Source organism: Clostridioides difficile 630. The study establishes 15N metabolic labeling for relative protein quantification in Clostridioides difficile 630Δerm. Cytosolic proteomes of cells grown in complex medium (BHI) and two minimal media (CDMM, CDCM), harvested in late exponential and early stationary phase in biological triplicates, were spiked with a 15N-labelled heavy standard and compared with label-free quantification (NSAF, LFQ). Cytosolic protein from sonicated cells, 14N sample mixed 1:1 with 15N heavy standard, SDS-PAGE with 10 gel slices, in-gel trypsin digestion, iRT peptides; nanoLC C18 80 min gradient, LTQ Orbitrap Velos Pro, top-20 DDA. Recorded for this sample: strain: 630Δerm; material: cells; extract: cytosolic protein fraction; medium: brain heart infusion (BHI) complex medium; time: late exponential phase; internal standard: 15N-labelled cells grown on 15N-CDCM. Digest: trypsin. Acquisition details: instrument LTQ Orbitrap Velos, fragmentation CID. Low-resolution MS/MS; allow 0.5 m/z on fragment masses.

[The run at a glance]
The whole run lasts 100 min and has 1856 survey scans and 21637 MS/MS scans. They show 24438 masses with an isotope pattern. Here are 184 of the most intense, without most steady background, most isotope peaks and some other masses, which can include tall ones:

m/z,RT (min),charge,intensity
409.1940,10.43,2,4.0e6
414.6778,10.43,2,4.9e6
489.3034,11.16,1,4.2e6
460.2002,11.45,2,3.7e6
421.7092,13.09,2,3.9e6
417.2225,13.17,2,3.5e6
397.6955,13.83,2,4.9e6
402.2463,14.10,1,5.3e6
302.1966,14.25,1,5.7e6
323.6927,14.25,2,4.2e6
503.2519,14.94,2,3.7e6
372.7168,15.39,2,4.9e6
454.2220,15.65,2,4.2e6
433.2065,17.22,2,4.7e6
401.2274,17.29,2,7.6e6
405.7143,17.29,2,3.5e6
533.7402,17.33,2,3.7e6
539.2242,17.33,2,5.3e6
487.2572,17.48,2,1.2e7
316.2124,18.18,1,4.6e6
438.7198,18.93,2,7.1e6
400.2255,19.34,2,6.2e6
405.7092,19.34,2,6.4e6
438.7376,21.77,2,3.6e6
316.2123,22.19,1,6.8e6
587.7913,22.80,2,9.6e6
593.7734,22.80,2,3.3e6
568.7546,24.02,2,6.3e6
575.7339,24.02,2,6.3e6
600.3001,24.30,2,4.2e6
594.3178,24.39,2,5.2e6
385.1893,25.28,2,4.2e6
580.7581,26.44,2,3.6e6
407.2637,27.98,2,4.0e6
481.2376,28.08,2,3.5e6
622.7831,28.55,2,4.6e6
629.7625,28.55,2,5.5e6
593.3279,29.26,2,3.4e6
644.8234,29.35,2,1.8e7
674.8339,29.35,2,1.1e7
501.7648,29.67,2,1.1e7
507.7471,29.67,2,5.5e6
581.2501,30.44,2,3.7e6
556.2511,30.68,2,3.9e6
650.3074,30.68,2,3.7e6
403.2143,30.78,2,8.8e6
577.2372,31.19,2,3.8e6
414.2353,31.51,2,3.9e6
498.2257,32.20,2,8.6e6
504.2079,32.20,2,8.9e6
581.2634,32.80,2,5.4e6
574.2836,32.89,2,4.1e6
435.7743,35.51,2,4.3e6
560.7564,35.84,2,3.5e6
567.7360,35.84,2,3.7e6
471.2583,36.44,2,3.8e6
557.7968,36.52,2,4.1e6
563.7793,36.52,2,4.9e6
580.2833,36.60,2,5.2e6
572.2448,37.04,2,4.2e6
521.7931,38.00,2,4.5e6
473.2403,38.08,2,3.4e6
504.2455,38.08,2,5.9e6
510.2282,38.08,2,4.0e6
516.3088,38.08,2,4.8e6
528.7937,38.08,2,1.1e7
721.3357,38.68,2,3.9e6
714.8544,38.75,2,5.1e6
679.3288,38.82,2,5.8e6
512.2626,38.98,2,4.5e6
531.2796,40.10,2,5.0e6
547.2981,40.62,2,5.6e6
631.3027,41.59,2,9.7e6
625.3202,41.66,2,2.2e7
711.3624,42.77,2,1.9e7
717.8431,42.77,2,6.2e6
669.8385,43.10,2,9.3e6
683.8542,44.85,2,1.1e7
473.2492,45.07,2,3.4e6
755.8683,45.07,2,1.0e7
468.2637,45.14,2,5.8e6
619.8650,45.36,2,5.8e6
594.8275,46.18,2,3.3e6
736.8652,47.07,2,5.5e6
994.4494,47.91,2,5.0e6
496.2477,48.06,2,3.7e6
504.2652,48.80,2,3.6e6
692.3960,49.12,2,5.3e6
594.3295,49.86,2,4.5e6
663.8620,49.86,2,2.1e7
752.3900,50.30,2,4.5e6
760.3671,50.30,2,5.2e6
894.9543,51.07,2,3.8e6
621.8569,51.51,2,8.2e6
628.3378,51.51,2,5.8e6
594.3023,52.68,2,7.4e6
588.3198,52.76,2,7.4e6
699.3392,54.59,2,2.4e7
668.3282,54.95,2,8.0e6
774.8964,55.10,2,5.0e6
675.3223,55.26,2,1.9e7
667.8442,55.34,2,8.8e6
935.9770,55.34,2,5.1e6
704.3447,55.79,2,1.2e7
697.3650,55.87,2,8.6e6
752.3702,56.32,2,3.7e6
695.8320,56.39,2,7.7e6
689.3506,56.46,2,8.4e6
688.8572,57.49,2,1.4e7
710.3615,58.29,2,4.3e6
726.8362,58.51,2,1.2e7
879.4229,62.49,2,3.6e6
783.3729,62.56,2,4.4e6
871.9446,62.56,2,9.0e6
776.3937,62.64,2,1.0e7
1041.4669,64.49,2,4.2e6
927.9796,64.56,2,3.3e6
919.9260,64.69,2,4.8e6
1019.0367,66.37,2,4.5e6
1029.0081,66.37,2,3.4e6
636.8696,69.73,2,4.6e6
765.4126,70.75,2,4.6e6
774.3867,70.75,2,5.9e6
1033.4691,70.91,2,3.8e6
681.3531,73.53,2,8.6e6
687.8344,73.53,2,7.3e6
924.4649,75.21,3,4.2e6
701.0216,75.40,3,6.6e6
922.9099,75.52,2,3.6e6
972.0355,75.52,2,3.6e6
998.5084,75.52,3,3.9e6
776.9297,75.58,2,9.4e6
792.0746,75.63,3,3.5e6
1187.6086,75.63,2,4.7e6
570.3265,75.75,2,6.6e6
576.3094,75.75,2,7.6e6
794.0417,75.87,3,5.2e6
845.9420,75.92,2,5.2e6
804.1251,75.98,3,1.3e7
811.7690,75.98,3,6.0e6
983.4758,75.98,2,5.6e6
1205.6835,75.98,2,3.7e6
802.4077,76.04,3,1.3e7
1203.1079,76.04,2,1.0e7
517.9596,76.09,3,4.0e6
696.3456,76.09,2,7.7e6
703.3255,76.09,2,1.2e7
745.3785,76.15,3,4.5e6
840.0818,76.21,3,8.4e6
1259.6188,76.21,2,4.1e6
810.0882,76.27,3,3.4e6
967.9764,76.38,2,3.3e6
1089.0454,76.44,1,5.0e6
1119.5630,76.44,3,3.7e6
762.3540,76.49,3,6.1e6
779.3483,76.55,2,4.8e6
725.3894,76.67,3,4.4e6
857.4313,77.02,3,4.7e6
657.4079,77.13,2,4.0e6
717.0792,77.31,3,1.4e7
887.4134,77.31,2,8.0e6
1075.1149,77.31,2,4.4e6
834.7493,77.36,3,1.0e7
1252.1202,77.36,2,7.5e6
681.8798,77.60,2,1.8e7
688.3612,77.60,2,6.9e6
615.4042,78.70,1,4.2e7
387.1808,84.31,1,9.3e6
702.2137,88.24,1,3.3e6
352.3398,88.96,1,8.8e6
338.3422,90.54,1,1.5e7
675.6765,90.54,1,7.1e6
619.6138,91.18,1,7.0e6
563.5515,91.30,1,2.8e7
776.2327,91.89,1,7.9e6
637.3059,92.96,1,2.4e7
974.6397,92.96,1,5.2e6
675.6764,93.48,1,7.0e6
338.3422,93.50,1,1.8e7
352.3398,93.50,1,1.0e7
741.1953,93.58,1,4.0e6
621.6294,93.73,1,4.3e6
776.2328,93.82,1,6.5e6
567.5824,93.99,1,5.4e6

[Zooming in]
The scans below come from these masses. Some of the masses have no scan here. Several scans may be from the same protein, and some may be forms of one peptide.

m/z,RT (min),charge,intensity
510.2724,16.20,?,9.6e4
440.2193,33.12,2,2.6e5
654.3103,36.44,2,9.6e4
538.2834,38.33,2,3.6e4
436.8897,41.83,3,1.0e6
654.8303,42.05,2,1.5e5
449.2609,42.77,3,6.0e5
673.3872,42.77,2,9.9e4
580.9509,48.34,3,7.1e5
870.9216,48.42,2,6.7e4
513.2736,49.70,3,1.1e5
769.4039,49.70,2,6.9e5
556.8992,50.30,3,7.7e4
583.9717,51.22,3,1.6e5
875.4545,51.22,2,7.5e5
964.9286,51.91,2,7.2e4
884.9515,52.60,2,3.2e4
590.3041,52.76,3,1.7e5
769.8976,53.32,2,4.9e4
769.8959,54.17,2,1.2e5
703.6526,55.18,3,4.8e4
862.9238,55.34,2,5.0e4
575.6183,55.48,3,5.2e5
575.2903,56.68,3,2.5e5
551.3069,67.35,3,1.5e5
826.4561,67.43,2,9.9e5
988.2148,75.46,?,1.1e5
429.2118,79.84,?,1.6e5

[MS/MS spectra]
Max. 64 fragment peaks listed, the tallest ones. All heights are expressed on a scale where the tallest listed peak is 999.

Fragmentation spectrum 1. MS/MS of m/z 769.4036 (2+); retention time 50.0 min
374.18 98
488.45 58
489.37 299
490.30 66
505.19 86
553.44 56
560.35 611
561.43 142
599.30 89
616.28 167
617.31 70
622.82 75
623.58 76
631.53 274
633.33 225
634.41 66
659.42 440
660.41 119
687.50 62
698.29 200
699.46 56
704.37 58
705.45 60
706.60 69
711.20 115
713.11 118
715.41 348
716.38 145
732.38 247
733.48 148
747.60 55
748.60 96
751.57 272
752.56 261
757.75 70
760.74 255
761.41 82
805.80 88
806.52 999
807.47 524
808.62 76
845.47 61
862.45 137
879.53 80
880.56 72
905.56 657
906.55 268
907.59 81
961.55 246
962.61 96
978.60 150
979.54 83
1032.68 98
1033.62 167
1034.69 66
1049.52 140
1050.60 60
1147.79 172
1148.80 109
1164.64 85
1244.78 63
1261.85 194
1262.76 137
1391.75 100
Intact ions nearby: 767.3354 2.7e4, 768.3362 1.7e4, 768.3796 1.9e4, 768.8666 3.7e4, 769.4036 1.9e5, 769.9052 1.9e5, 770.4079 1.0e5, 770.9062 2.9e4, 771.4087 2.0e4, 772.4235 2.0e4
Candidates:
* LYNNQVFVADNIK [high]
Marked peaks:
374.18 → b3-NH3
488.45 → b4-NH3
489.37 → y4
490.30 → y4 isotope
505.19 → b4
560.35 → y5
561.43 → y5 isotope
616.28 → b5-NH3
617.31 → b5-NH3 isotope
631.53 → y11²⁺
633.33 → b5
634.41 → b5 isotope
659.42 → y6
660.41 → y6 isotope
713.11 → y12²⁺
715.41 → b6-NH3
716.38 → b6-NH3 isotope
732.38 → b6
733.48 → b6 isotope
760.74 → parent-H2O²⁺
806.52 → y7
807.47 → y7 isotope
862.45 → b7-NH3
879.53 → b7
905.56 → y8
906.55 → y8 isotope
961.55 → b8-NH3
962.61 → b8-NH3 isotope
978.60 → b8
979.54 → b8 isotope
1033.62 → y9
1034.69 → y9 isotope
1049.52 → b9
1050.60 → b9 isotope
1147.79 → y10
1148.80 → y10 isotope
1164.64 → b10
1244.78 → y11-NH3
1261.85 → y11
1262.76 → y11 isotope
1391.75 → b12

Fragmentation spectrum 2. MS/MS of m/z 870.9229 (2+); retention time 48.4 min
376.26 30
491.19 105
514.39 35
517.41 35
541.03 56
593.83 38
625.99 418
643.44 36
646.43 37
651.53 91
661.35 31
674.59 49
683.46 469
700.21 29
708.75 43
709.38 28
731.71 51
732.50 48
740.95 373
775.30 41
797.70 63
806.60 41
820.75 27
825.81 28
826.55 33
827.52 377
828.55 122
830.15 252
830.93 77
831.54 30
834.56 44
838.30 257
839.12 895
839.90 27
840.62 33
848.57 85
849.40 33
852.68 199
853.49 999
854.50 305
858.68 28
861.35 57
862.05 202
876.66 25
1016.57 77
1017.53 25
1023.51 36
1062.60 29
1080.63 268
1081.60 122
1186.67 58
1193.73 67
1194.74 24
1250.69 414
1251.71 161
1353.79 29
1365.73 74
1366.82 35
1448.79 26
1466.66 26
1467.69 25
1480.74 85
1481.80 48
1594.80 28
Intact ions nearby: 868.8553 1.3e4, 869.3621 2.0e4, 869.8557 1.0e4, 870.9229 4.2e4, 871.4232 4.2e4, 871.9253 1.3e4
Candidates:
* FIDN(+0.98)GIGM(+15.99)TEEEIKK [high]
Marked peaks:
376.26 → b3
491.19 → b4
517.41 → y4
625.99 → y11²⁺
643.44 → b6-H2O
646.43 → y5
661.35 → b6
683.46 → y12²⁺
740.95 → y13²⁺
862.05 → parent-H2O²⁺
876.66 → y7
1023.51 → y8
1062.60 → y9-H2O
1080.63 → y9
1081.60 → y9 isotope
1193.73 → y10
1194.74 → y10 isotope
1250.69 → y11
1251.71 → y11 isotope
1365.73 → y12
1366.82 → y12 isotope
1448.79 → b13-H2O
1466.66 → b13
1467.69 → b13 isotope
1480.74 → y13
1481.80 → y13 isotope
1594.80 → b14

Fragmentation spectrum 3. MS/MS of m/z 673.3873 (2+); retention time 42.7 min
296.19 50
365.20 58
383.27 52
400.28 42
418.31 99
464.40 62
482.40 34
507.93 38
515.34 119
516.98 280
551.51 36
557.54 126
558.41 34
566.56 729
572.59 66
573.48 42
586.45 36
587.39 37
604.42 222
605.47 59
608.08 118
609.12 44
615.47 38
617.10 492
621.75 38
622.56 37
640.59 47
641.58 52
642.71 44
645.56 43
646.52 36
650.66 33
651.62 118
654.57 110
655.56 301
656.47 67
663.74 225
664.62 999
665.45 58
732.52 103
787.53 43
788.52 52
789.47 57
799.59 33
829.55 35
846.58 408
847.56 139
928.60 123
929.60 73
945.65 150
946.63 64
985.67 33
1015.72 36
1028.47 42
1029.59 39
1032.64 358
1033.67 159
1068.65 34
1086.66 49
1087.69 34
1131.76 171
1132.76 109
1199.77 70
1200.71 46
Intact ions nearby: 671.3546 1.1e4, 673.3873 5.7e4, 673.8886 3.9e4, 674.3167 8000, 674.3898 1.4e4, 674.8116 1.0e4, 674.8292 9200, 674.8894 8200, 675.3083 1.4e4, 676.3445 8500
Candidates:
* ITVSVNKGEGTLK [high]
Marked peaks:
296.19 → b3-H2O
383.27 → b4-H2O
418.31 → y4
482.40 → b5-H2O
516.98 → y10²⁺
557.54 → y11-H2O²⁺
566.56 → y11²⁺
587.39 → y6-NH3
604.42 → y6
605.47 → y6 isotope
608.08 → y12-H2O²⁺
617.10 → y12²⁺
664.62 → parent-H2O²⁺
732.52 → y7
799.59 → b8
829.55 → y8-NH3
846.58 → y8
847.56 → y8 isotope
928.60 → b9
929.60 → b9 isotope
945.65 → y9
946.63 → y9 isotope
985.67 → b10
1015.72 → y10-NH3
1032.64 → y10
1033.67 → y10 isotope
1068.65 → b11-H2O
1086.66 → b11
1087.69 → b11 isotope
1131.76 → y11
1132.76 → y11 isotope
1199.77 → b12
1200.71 → b12 isotope

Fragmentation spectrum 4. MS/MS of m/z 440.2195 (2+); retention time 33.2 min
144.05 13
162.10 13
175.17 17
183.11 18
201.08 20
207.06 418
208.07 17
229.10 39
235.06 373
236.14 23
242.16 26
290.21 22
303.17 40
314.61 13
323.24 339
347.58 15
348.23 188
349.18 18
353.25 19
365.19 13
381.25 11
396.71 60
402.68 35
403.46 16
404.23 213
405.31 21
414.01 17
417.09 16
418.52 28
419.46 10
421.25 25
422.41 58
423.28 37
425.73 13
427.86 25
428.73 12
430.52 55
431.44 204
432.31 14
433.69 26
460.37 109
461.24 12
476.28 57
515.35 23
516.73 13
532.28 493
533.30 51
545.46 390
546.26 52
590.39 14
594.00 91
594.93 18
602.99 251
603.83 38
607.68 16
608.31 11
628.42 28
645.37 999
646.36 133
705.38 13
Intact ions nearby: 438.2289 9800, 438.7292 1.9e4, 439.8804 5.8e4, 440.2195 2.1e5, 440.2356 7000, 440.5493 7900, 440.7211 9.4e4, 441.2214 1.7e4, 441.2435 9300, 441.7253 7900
Candidates:
* SFLQNDR [high]
Marked peaks:
207.06 → a2
235.06 → b2
290.21 → y2
323.24 → y5²⁺
348.23 → b3
396.71 → y6²⁺
404.23 → y3
405.31 → y3 isotope
431.44 → parent-H2O²⁺
476.28 → b4
515.35 → y4-NH3
532.28 → y4
533.30 → y4 isotope
628.42 → y5-NH3
645.37 → y5
646.36 → y5 isotope

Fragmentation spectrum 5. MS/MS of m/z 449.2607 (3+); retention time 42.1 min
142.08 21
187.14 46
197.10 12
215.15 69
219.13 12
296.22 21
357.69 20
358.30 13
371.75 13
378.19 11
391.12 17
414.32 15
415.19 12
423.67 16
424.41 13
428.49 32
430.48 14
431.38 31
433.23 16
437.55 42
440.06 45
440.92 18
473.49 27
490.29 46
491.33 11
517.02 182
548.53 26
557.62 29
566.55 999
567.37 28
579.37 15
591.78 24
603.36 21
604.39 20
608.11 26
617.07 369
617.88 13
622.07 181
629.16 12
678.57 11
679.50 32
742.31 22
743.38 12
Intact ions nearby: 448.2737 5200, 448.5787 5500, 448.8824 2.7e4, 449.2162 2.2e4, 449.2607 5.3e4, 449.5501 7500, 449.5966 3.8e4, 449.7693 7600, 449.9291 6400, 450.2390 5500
The same neutral mass as scan 3, at another charge. The peaks in common include scan 3's y10²⁺, y11²⁺ and y12²⁺.
Candidates:
* ITVSVNKGEGTLK [high]
Marked peaks:
187.14 → a2
215.15 → b2
296.22 → b3-H2O
473.49 → y9²⁺
517.02 → y10²⁺
566.55 → y11²⁺
617.07 → y12²⁺
742.31 → b7
743.38 → b7 isotope

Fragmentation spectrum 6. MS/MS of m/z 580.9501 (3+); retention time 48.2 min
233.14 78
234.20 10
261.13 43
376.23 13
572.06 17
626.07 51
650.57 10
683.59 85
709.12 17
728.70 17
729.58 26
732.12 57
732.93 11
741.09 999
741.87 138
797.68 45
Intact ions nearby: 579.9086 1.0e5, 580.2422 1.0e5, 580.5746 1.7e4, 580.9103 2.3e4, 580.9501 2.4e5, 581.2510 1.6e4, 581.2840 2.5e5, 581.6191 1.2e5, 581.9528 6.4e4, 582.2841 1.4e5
Same neutral mass as scan 2, in a different charge state and at about the same time. Shared peaks include that scan's b3, y11²⁺, y12²⁺ and y13²⁺.
Candidates:
* FIDN(+0.98)GIGM(+15.99)TEEEIKK [medium]
Marked peaks:
233.14 → a2
261.13 → b2
376.23 → b3
626.07 → y11²⁺
683.59 → y12²⁺
732.12 → y13-H2O²⁺
741.09 → y13²⁺

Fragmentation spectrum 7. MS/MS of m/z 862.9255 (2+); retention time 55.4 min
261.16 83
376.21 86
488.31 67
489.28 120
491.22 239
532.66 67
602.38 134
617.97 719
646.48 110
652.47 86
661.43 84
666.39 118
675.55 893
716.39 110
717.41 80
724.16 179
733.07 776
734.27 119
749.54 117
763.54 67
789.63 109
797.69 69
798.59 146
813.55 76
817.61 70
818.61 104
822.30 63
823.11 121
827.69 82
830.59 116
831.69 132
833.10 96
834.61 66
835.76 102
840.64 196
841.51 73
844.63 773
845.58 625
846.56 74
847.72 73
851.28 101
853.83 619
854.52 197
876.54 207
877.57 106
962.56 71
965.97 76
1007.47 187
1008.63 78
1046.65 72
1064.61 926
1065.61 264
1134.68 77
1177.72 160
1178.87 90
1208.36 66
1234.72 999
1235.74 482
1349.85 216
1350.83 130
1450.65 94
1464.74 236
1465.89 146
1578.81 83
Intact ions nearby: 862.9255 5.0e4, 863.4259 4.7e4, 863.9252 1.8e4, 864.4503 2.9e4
Relative to scan 2, the neutral mass is about 15.99 Da lighter. Shared peaks include that scan's b3, b4, b6, y5 and y7. Moved by the same mass: scan 2's b13 to 1450.65, b14 to 1578.81, y8 to 1007.47, y9 to 1064.61, y10 to 1177.72.
Candidates:
* FIDN(+0.98)GIGMTEEEIKK [high]
Marked peaks:
261.16 → b2
376.21 → b3
491.22 → b4
617.97 → y11²⁺
646.48 → y5
661.43 → b6
666.39 → y12-H2O²⁺
675.55 → y12²⁺
733.07 → y13²⁺
789.63 → y14²⁺
853.83 → parent-H2O²⁺
876.54 → y7
877.57 → y7 isotope
1007.47 → y8
1008.63 → y8 isotope
1046.65 → y9-H2O
1064.61 → y9
1065.61 → y9 isotope
1177.72 → y10
1178.87 → y10 isotope
1234.72 → y11
1235.74 → y11 isotope
1349.85 → y12
1350.83 → y12 isotope
1450.65 → b13
1464.74 → y13
1465.89 → y13 isotope
1578.81 → b14

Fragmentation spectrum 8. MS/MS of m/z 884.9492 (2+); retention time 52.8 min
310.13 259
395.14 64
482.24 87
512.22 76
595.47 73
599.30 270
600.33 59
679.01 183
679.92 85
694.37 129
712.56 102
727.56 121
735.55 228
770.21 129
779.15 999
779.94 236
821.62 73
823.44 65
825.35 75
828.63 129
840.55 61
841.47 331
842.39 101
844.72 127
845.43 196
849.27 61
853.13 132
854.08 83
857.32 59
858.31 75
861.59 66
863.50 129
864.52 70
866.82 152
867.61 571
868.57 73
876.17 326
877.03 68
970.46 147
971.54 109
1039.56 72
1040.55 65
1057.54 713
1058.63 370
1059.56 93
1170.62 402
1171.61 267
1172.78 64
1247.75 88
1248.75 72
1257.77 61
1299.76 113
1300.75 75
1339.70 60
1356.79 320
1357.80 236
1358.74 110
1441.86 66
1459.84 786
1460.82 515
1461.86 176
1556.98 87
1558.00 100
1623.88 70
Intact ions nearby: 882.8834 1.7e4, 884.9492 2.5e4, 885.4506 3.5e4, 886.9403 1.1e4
Candidates:
* LVSLGEISENKSSDYK [high]
Marked peaks:
310.13 → y2
512.22 → y4
599.30 → y5 or b6
679.01 → y12²⁺
694.37 → b7-H2O
712.56 → b7
727.56 → y6
735.55 → y13²⁺
779.15 → y14²⁺
823.44 → y7-H2O
828.63 → y15²⁺
841.47 → y7
842.39 → y7 isotope
876.17 → parent-H2O²⁺
970.46 → y8
971.54 → y8 isotope
1039.56 → y9-H2O
1057.54 → y9
1058.63 → y9 isotope
1170.62 → y10
1171.61 → y10 isotope
1257.77 → b12
1299.76 → y11
1300.75 → y11 isotope
1339.70 → y12-NH3
1356.79 → y12
1357.80 → y12 isotope
1441.86 → b14-H2O
1459.84 → b14
1460.82 → b14 isotope
1556.98 → y14
1558.00 → y14 isotope

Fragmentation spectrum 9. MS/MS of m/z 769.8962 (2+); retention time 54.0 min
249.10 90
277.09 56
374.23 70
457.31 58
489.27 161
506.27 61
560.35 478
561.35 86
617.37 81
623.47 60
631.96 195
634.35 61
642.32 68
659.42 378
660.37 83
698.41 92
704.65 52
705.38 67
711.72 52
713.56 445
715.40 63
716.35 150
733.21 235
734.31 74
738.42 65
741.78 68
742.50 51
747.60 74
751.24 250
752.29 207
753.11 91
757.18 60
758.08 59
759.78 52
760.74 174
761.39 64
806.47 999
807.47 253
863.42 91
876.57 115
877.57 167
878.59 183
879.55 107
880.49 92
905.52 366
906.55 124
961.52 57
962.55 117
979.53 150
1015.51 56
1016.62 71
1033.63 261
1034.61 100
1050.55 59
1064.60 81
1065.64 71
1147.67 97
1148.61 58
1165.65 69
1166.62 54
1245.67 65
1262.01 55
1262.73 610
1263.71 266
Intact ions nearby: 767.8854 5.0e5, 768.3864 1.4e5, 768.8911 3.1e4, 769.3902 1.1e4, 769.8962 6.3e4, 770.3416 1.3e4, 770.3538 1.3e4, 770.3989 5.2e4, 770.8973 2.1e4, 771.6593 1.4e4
Compared with scan 1, the neutral mass is about 0.99 Da heavier. Recurring here: that scan's y5, y6, y7, y8, y9, y10, y11²⁺ and y12²⁺.
Candidates:
* LYN(+0.98)NQVFVADNIK [low]
* LYNN(+0.98)QVFVADNIK [low]
Too few site-determining ions to place the modification firmly.
Marked peaks (best match):
249.10 → a2
277.09 → b2
489.27 → y4 or b4-NH3
506.27 → b4
560.35 → y5
561.35 → y5 isotope
617.37 → b5-NH3
631.96 → y11²⁺
634.35 → b5
642.32 → y6-NH3
659.42 → y6
660.37 → y6 isotope
705.38 → a6
713.56 → y12²⁺
715.40 → b6-H2O
716.35 → b6-NH3
760.74 → parent-H2O²⁺
806.47 → y7
807.47 → y7 isotope
863.42 → b7-NH3
880.49 → b7
905.52 → y8
906.55 → y8 isotope
961.52 → b8-H2O
962.55 → b8-NH3
979.53 → b8
1015.51 → y9-H2O
1016.62 → y9-NH3
1033.63 → y9
1034.61 → y9 isotope
1050.55 → b9
1147.67 → y10
1165.65 → b10
1166.62 → b10 isotope
1245.67 → y11-NH3
1262.73 → y11
1263.71 → y11 isotope

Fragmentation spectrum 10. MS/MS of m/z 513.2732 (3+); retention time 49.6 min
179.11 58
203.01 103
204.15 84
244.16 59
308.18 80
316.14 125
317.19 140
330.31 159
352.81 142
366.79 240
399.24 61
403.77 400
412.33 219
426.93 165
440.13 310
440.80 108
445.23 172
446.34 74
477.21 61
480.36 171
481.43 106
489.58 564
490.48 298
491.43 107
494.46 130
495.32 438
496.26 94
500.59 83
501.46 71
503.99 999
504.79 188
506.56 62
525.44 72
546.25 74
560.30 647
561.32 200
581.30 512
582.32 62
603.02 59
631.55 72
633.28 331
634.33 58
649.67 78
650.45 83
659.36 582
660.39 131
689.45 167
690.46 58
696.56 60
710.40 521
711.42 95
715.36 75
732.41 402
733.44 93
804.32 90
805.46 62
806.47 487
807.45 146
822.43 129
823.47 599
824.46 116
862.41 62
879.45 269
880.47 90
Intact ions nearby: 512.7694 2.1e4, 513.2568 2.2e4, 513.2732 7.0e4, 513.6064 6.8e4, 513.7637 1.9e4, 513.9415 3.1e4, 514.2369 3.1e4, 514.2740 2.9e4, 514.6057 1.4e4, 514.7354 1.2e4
Same neutral mass as scan 1, in a different charge state and at about the same time. Shared peaks include scan 1's b5, b6, b7, y5, y6 and y7.
Candidates:
* LYNNQVFVADNIK [high]
Marked peaks:
330.31 → y6²⁺
366.79 → b6²⁺
403.77 → y7²⁺
440.13 → b7²⁺
477.21 → a4
489.58 → b8²⁺
525.44 → b9²⁺
560.30 → y5
561.32 → y5 isotope
633.28 → b5
634.33 → b5 isotope
659.36 → y6
660.39 → y6 isotope
696.56 → b12²⁺
715.36 → b6-NH3
732.41 → b6
733.44 → b6 isotope
806.47 → y7
807.45 → y7 isotope
862.41 → b7-NH3
879.45 → b7
880.47 → b7 isotope

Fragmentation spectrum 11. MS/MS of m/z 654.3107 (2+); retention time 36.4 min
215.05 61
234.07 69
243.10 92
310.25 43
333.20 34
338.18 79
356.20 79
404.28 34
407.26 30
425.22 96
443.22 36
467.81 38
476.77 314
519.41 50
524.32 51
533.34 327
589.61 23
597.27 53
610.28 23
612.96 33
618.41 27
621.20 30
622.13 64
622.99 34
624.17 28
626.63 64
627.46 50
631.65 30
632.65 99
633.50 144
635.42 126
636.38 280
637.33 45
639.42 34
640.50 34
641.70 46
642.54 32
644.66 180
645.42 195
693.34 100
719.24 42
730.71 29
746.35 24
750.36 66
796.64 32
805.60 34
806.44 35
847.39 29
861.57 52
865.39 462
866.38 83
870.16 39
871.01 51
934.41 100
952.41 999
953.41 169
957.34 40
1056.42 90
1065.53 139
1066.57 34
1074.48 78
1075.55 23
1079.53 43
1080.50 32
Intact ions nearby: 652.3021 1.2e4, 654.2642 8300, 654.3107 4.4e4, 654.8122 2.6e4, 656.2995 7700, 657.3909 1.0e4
Candidates:
* ELISN(+0.98)GC(+71.04)DAVSK [high]
Marked peaks:
215.05 → a2
234.07 → y2
243.10 → b2
333.20 → y3
338.18 → b3-H2O
356.20 → b3
404.28 → y4
425.22 → b4-H2O
443.22 → b4
476.77 → y9²⁺
519.41 → y5
533.34 → y10²⁺
597.27 → b6-H2O
645.42 → parent-H2O²⁺
693.34 → y6
750.36 → y7
847.39 → y8-H2O
865.39 → y8
866.38 → y8 isotope
934.41 → y9-H2O
952.41 → y9
953.41 → y9 isotope
957.34 → b9-H2O
1056.42 → b10-H2O
1065.53 → y10
1066.57 → y10 isotope
1074.48 → b10
1075.55 → b10 isotope

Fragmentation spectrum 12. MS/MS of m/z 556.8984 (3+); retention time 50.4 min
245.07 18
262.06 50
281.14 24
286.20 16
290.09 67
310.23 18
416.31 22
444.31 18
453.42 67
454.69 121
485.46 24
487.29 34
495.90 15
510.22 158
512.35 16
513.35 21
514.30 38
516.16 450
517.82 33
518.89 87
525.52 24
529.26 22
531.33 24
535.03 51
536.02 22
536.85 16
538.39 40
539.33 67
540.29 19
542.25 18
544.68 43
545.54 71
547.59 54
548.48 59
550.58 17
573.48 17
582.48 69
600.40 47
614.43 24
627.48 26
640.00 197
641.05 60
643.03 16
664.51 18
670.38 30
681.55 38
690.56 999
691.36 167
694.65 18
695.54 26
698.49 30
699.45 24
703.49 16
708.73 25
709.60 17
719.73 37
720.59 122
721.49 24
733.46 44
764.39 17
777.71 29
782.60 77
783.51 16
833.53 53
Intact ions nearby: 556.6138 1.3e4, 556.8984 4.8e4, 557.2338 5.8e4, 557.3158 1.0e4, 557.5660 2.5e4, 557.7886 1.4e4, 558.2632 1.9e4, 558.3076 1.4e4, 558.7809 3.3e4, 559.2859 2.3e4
Candidates:
* DC(+71.04)TDEEYKEFYR [high]
Marked peaks:
262.06 → a2
290.09 → b2
453.42 → y6²⁺
517.82 → y7²⁺
518.89 → y11³⁺
614.43 → y4
640.00 → y9²⁺
690.56 → y10²⁺

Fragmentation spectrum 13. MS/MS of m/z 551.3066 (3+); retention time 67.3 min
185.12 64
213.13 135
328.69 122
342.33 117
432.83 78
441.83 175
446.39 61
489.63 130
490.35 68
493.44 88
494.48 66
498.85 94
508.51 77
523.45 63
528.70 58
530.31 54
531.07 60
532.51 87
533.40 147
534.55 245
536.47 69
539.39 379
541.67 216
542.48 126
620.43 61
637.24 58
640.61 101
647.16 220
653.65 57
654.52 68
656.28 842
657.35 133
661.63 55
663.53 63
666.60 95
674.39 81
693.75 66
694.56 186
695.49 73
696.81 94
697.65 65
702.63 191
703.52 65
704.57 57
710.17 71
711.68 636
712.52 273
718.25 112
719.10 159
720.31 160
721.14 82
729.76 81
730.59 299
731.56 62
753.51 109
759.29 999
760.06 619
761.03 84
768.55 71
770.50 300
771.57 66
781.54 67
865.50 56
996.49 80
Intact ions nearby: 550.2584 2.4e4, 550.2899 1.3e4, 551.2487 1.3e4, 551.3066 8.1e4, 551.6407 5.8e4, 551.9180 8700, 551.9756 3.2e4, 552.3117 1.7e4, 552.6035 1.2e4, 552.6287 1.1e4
Candidates:
* VIEPLNDTNPLWLK [high]
Marked peaks:
185.12 → a2
213.13 → b2
328.69 → y5²⁺
342.33 → b3
432.83 → b8-H2O²⁺
441.83 → b8²⁺
446.39 → y3
498.85 → b9²⁺
656.28 → y5
657.35 → y5 isotope
696.81 → b12²⁺
720.31 → y12²⁺
753.51 → b13²⁺ or y6-NH3
770.50 → y6
771.57 → y6 isotope
781.54 → b7
996.49 → b9

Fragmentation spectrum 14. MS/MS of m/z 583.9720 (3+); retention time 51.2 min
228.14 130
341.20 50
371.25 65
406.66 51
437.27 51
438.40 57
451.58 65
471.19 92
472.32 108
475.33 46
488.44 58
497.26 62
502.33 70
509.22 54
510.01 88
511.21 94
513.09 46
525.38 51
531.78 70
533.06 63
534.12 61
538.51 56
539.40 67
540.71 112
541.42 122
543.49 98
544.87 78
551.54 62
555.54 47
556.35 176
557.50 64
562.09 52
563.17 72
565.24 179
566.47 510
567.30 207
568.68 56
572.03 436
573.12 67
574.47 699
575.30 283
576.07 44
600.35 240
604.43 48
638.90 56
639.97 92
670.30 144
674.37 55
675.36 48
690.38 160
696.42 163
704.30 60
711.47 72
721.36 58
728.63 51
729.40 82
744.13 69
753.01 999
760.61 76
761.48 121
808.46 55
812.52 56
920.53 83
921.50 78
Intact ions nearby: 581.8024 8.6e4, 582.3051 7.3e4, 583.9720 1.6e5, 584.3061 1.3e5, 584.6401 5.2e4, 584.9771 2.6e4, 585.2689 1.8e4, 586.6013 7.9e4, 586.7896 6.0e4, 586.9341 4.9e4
Candidates:
* VQIDTLSYTEGATPVR [high]
Marked peaks:
228.14 → b2
341.20 → b3
371.25 → y3
472.32 → y4
497.26 → y9²⁺
511.21 → b9²⁺
540.71 → y10²⁺
600.35 → y6
639.97 → b12²⁺
670.30 → b6
690.38 → b13²⁺
696.42 → y13-H2O²⁺
729.40 → y7
753.01 → y14-H2O²⁺
920.53 → b8

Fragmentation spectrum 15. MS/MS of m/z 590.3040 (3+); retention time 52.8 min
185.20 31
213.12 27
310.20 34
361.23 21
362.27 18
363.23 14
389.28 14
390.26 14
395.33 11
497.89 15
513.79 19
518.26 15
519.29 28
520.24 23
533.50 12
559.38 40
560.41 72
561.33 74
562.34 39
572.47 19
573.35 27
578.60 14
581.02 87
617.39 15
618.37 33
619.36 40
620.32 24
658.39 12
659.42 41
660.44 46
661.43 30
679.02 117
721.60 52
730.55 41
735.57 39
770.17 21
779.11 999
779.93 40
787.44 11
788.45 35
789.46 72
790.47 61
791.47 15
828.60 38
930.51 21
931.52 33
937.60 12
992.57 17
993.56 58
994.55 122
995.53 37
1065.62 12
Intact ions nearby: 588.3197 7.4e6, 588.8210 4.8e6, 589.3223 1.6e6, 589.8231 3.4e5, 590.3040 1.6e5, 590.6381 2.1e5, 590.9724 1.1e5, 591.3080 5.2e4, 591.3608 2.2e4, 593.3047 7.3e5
The same neutral mass as scan 8, in a different charge state and at about the same time. Shared peaks include that scan's y2, y12²⁺, y13²⁺, y14²⁺ and y15²⁺.
Candidates:
* LVSLGEISENKSSDYK [fairly high]
Marked peaks:
185.20 → a2
213.12 → b2
310.20 → y2
581.02 → y5-H2O or b6-H2O
679.02 → y12²⁺
730.55 → b14²⁺
735.57 → y13²⁺
779.11 → y14²⁺
828.60 → y15²⁺

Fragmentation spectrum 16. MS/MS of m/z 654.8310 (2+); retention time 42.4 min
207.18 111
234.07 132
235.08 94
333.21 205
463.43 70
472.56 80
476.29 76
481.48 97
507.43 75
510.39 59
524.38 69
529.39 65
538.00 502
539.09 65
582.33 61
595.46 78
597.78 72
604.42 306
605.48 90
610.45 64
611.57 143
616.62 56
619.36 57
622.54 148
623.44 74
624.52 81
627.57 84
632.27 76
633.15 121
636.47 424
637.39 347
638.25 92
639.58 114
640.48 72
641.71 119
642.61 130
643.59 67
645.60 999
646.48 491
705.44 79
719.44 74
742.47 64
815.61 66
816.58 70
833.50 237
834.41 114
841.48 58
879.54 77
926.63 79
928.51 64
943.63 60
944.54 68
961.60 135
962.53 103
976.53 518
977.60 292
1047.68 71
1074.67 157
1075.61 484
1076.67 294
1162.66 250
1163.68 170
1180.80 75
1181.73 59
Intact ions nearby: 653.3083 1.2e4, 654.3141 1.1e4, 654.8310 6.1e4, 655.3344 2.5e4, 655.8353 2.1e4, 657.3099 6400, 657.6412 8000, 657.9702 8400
Compared with scan 4, the neutral mass is about 429.22 Da heavier. Shared peaks include that scan's b4. Moved by the same mass, divided by the ion's charge: scan 4's y2 to 719.44 (y6 here), y3 to 833.50 (y7 here), y4 to 961.60 (y8 here), y5 to 1074.67 (y9 here), y5²⁺ to 538.00 (y9²⁺ here).
Candidates:
* SFLQNDRDVSK [high]
Marked peaks:
207.18 → a2
234.07 → y2
333.21 → y3
476.29 → b4
481.48 → y8²⁺
538.00 → y9²⁺
604.42 → y5
605.48 → y5 isotope
611.57 → y10²⁺
645.60 → parent-H2O²⁺
705.44 → b6
719.44 → y6
815.61 → y7-H2O
833.50 → y7
834.41 → y7 isotope
943.63 → y8-H2O
944.54 → y8-NH3
961.60 → y8
962.53 → y8 isotope
976.53 → b8
977.60 → b8 isotope
1047.68 → a9
1074.67 → y9
1075.61 → b9
1076.67 → b9 isotope
1162.66 → b10
1163.68 → b10 isotope

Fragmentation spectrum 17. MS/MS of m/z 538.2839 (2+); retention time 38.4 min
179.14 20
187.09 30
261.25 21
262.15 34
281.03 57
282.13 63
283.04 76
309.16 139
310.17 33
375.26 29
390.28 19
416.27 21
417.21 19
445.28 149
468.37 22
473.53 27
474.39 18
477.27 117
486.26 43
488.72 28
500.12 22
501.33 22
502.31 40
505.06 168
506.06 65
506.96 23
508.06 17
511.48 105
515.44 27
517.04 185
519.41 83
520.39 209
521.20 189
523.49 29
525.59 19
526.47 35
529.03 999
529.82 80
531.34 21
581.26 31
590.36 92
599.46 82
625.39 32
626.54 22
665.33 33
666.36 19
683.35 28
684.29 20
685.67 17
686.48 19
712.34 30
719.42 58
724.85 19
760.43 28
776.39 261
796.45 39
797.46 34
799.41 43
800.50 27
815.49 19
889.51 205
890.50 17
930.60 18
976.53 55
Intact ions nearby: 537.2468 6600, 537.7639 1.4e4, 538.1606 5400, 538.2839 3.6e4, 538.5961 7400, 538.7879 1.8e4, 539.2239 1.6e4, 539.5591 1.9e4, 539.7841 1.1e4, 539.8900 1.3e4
Candidates:
* VSLGEISENK [high]
Marked peaks:
187.09 → b2
261.25 → y2
282.13 → b3-H2O
390.28 → y3
445.28 → y8²⁺
468.37 → b5-H2O
477.27 → y4
486.26 → b5
529.03 → parent-H2O²⁺
590.36 → y5
599.46 → b6
686.48 → b7
719.42 → y6
776.39 → y7
815.49 → b8
889.51 → y8
890.50 → y8 isotope
976.53 → y9

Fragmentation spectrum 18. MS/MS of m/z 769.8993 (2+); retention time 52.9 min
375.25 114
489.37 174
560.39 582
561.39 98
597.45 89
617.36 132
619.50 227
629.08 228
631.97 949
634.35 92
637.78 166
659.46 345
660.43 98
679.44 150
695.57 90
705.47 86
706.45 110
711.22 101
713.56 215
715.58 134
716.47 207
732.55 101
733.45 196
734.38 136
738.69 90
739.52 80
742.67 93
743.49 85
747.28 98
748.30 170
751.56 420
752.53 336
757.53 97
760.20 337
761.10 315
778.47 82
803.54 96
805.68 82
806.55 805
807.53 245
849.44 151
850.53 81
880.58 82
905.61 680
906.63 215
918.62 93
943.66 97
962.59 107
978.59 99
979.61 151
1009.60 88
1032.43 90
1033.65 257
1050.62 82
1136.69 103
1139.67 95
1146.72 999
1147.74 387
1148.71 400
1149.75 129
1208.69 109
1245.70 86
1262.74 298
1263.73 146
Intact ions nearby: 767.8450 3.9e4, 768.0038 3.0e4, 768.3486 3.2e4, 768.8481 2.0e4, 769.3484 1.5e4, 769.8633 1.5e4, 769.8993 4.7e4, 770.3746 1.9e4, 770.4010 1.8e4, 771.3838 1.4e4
Compared with scan 10, this peptide measures about 0.99 Da heavier. Shared peaks include scan 10's y5, y6 and y7.
Candidates:
* LYN(+0.98)NQVFVADNIK [low]
* LYNN(+0.98)QVFVADNIK [low]
Too few site-determining ions to place the modification firmly.
Marked peaks (best match):
375.25 → b3-NH3
489.37 → y4
560.39 → y5
561.39 → y5 isotope
617.36 → b5-NH3
631.97 → y11²⁺
634.35 → b5
659.46 → y6
660.43 → y6 isotope
713.56 → y12²⁺
716.47 → b6-NH3
733.45 → b6
806.55 → y7
807.53 → y7 isotope
880.58 → b7
905.61 → y8
906.63 → y8 isotope
962.59 → b8-NH3
979.61 → b8
1033.65 → y9
1050.62 → b9
1147.74 → y10
1245.70 → y11-NH3
1262.74 → y11
1263.73 → y11 isotope

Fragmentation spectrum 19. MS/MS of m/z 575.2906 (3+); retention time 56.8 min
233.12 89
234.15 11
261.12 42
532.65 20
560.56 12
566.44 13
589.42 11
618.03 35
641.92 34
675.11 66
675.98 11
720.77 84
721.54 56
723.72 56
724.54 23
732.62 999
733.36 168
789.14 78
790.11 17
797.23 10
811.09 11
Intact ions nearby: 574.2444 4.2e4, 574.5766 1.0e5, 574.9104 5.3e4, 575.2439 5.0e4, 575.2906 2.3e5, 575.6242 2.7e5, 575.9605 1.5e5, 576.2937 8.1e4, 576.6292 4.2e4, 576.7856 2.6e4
Relative to scan 7, the neutral mass is about 0.99 Da lighter. Shared peaks include that scan's b2, y11²⁺, y12²⁺, y13²⁺ and y14²⁺.
Candidates:
* FIDNGIGMTEEEIKK [fairly high]
Marked peaks:
233.12 → a2
261.12 → b2
618.03 → y11²⁺
675.11 → y12²⁺
732.62 → y13²⁺
789.14 → y14²⁺

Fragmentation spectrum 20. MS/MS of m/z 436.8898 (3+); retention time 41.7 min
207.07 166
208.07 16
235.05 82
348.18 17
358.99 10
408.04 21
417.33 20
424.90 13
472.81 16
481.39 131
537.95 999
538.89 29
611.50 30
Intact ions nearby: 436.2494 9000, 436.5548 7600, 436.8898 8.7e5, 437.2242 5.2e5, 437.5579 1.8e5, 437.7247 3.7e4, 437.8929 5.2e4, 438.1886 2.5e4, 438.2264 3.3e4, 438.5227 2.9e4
Same neutral mass as scan 16, at another charge. The peaks in common include that scan's y8²⁺, y9²⁺ and y10²⁺.
Candidates:
* SFLQNDRDVSK [high]
Marked peaks:
207.07 → a2
235.05 → b2
348.18 → b3
417.33 → y7²⁺
481.39 → y8²⁺
537.95 → y9²⁺
611.50 → y10²⁺

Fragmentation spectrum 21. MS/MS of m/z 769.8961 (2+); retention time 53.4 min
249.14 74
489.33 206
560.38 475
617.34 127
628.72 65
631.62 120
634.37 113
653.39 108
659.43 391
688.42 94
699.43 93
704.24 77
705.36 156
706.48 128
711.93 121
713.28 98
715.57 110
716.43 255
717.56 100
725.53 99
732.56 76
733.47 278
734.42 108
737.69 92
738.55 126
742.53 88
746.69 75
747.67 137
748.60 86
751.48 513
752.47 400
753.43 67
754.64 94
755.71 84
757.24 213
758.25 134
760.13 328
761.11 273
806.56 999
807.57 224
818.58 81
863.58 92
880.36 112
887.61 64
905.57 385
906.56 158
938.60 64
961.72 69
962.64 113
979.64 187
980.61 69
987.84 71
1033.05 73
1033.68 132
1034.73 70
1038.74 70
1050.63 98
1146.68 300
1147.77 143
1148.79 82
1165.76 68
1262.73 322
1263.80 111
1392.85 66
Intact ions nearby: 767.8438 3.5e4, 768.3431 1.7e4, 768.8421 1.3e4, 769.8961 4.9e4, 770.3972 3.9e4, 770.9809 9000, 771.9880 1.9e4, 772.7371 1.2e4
Relative to scan 10, this peptide measures about 0.98 Da heavier. The peaks in common include scan 10's y5, y6 and y7.
Candidates:
* LYN(+0.98)NQVFVADNIK [medium]
* LYNN(+0.98)QVFVADNIK [very low]
Too few site-determining ions to place the modification firmly.
Marked peaks (best match):
249.14 → a2
489.33 → y4 or b4-NH3
560.38 → y5
617.34 → b5-NH3
634.37 → b5
659.43 → y6
716.43 → b6-NH3
717.56 → b6-NH3 isotope
733.47 → b6
734.42 → b6 isotope
806.56 → y7
807.57 → y7 isotope
863.58 → b7-NH3
880.36 → b7
887.61 → y8-H2O
905.57 → y8
906.56 → y8 isotope
961.72 → b8-H2O
962.64 → b8-NH3
979.64 → b8
980.61 → b8 isotope
1033.68 → y9
1034.73 → y9 isotope
1050.63 → b9
1165.76 → b10
1262.73 → y11
1263.80 → y11 isotope
1392.85 → b12

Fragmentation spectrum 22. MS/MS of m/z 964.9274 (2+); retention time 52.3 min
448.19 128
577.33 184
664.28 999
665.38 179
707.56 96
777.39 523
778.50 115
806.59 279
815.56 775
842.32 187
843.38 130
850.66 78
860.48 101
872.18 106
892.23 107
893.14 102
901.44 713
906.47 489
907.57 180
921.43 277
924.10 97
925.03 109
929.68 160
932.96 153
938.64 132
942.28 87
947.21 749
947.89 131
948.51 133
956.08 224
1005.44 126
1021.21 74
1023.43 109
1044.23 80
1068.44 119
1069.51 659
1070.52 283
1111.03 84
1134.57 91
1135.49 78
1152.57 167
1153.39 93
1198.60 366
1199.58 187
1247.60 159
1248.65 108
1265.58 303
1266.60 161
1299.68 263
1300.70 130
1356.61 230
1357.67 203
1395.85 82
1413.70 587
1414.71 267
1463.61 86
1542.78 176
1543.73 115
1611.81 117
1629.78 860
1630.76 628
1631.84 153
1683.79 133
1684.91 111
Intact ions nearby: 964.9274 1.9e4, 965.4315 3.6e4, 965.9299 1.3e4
Candidates:
* WISEGGTEYEISESDAR [high]
Marked peaks:
448.19 → y4
577.33 → y5
664.28 → y6
665.38 → y6 isotope
707.56 → y13²⁺
777.39 → y7
778.50 → y7 isotope
815.56 → y15²⁺
842.32 → b8-H2O
843.38 → b8-H2O isotope
860.48 → b8
872.18 → y16²⁺
906.47 → y8
907.57 → y8 isotope
956.08 → parent-H2O²⁺
1005.44 → b9-H2O
1023.43 → b9
1069.51 → y9
1070.52 → y9 isotope
1134.57 → b10-H2O
1152.57 → b10
1153.39 → b10 isotope
1198.60 → y10
1199.58 → y10 isotope
1247.60 → b11-H2O
1248.65 → b11-H2O isotope
1265.58 → b11
1266.60 → b11 isotope
1299.68 → y11
1300.70 → y11 isotope
1356.61 → y12
1357.67 → y12 isotope
1413.70 → y13
1414.71 → y13 isotope
1463.61 → b13-H2O
1542.78 → y14
1543.73 → y14 isotope
1629.78 → y15
1630.76 → y15 isotope
1683.79 → b15
1684.91 → b15 isotope

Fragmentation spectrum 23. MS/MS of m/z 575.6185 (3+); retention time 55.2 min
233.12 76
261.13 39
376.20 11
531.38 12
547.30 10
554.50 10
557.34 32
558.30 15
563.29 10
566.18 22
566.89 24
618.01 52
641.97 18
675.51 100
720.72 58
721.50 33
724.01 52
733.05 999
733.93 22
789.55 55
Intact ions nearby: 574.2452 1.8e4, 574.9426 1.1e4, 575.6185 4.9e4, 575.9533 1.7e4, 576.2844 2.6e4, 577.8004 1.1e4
The same neutral mass as scan 7, at another charge and at about the same time. Shared peaks include that scan's b2, b3, y11²⁺, y12²⁺, y13²⁺ and y14²⁺.
Candidates:
* FIDN(+0.98)GIGMTEEEIKK [medium]
Marked peaks:
233.12 → a2
261.13 → b2
376.20 → b3
618.01 → y11²⁺
675.51 → y12²⁺
724.01 → y13-H2O²⁺
733.05 → y13²⁺
789.55 → y14²⁺

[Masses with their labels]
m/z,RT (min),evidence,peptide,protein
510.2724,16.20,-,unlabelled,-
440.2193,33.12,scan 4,SFLQNDR,htpG
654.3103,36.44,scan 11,ELISN(+0.98)GC(+71.04)DAVSK,htpG
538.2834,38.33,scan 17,VSLGEISENK,htpG
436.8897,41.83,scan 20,SFLQNDRDVSK,htpG
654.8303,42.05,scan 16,SFLQNDRDVSK,htpG
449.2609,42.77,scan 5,ITVSVNKGEGTLK,htpG
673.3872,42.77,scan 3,ITVSVNKGEGTLK,htpG
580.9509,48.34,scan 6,FIDN(+0.98)GIGM(+15.99)TEEEIKK (uncertain),"htpG, if the peptide is right"
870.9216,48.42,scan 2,FIDN(+0.98)GIGM(+15.99)TEEEIKK,htpG
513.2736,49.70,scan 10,LYNNQVFVADNIK,htpG
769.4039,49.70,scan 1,LYNNQVFVADNIK,htpG
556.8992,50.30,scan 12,DC(+71.04)TDEEYKEFYR,htpG
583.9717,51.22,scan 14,VQIDTLSYTEGATPVR,htpG
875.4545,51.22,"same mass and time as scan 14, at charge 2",VQIDTLSYTEGATPVR,htpG
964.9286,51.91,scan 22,WISEGGTEYEISESDAR,htpG
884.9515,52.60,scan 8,LVSLGEISENKSSDYK,htpG
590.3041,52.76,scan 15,LVSLGEISENKSSDYK,htpG
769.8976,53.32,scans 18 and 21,LYN(+0.98)NQVFVADNIK (site uncertain),htpG
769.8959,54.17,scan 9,LYN(+0.98)NQVFVADNIK (site uncertain),htpG
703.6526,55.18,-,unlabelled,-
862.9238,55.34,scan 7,FIDN(+0.98)GIGMTEEEIKK,htpG
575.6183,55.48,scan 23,FIDN(+0.98)GIGMTEEEIKK (uncertain),"htpG, if the peptide is right"
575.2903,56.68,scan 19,FIDNGIGMTEEEIKK,htpG
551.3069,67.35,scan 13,VIEPLNDTNPLWLK,htpG
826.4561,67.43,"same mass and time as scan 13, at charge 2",VIEPLNDTNPLWLK,htpG
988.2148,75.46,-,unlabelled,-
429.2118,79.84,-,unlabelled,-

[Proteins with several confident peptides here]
- Scans 1, 2, 3, 4, 5, 7, 8, 9, 10, 11, 12, 13, 14, 15, 16, 17, 18, 19, 20, 21 and 22: 12 peptides of Heat shock protein 90 (Heat shock protein HtpG)(High temperature protein G) (htpG, Q18D10). These scans cover residues 33-44, 48-91, 136-168, 242-255, 259-270, 315-327 and 353-363 of its 645 residues. Scans 6 and 23 may belong here too.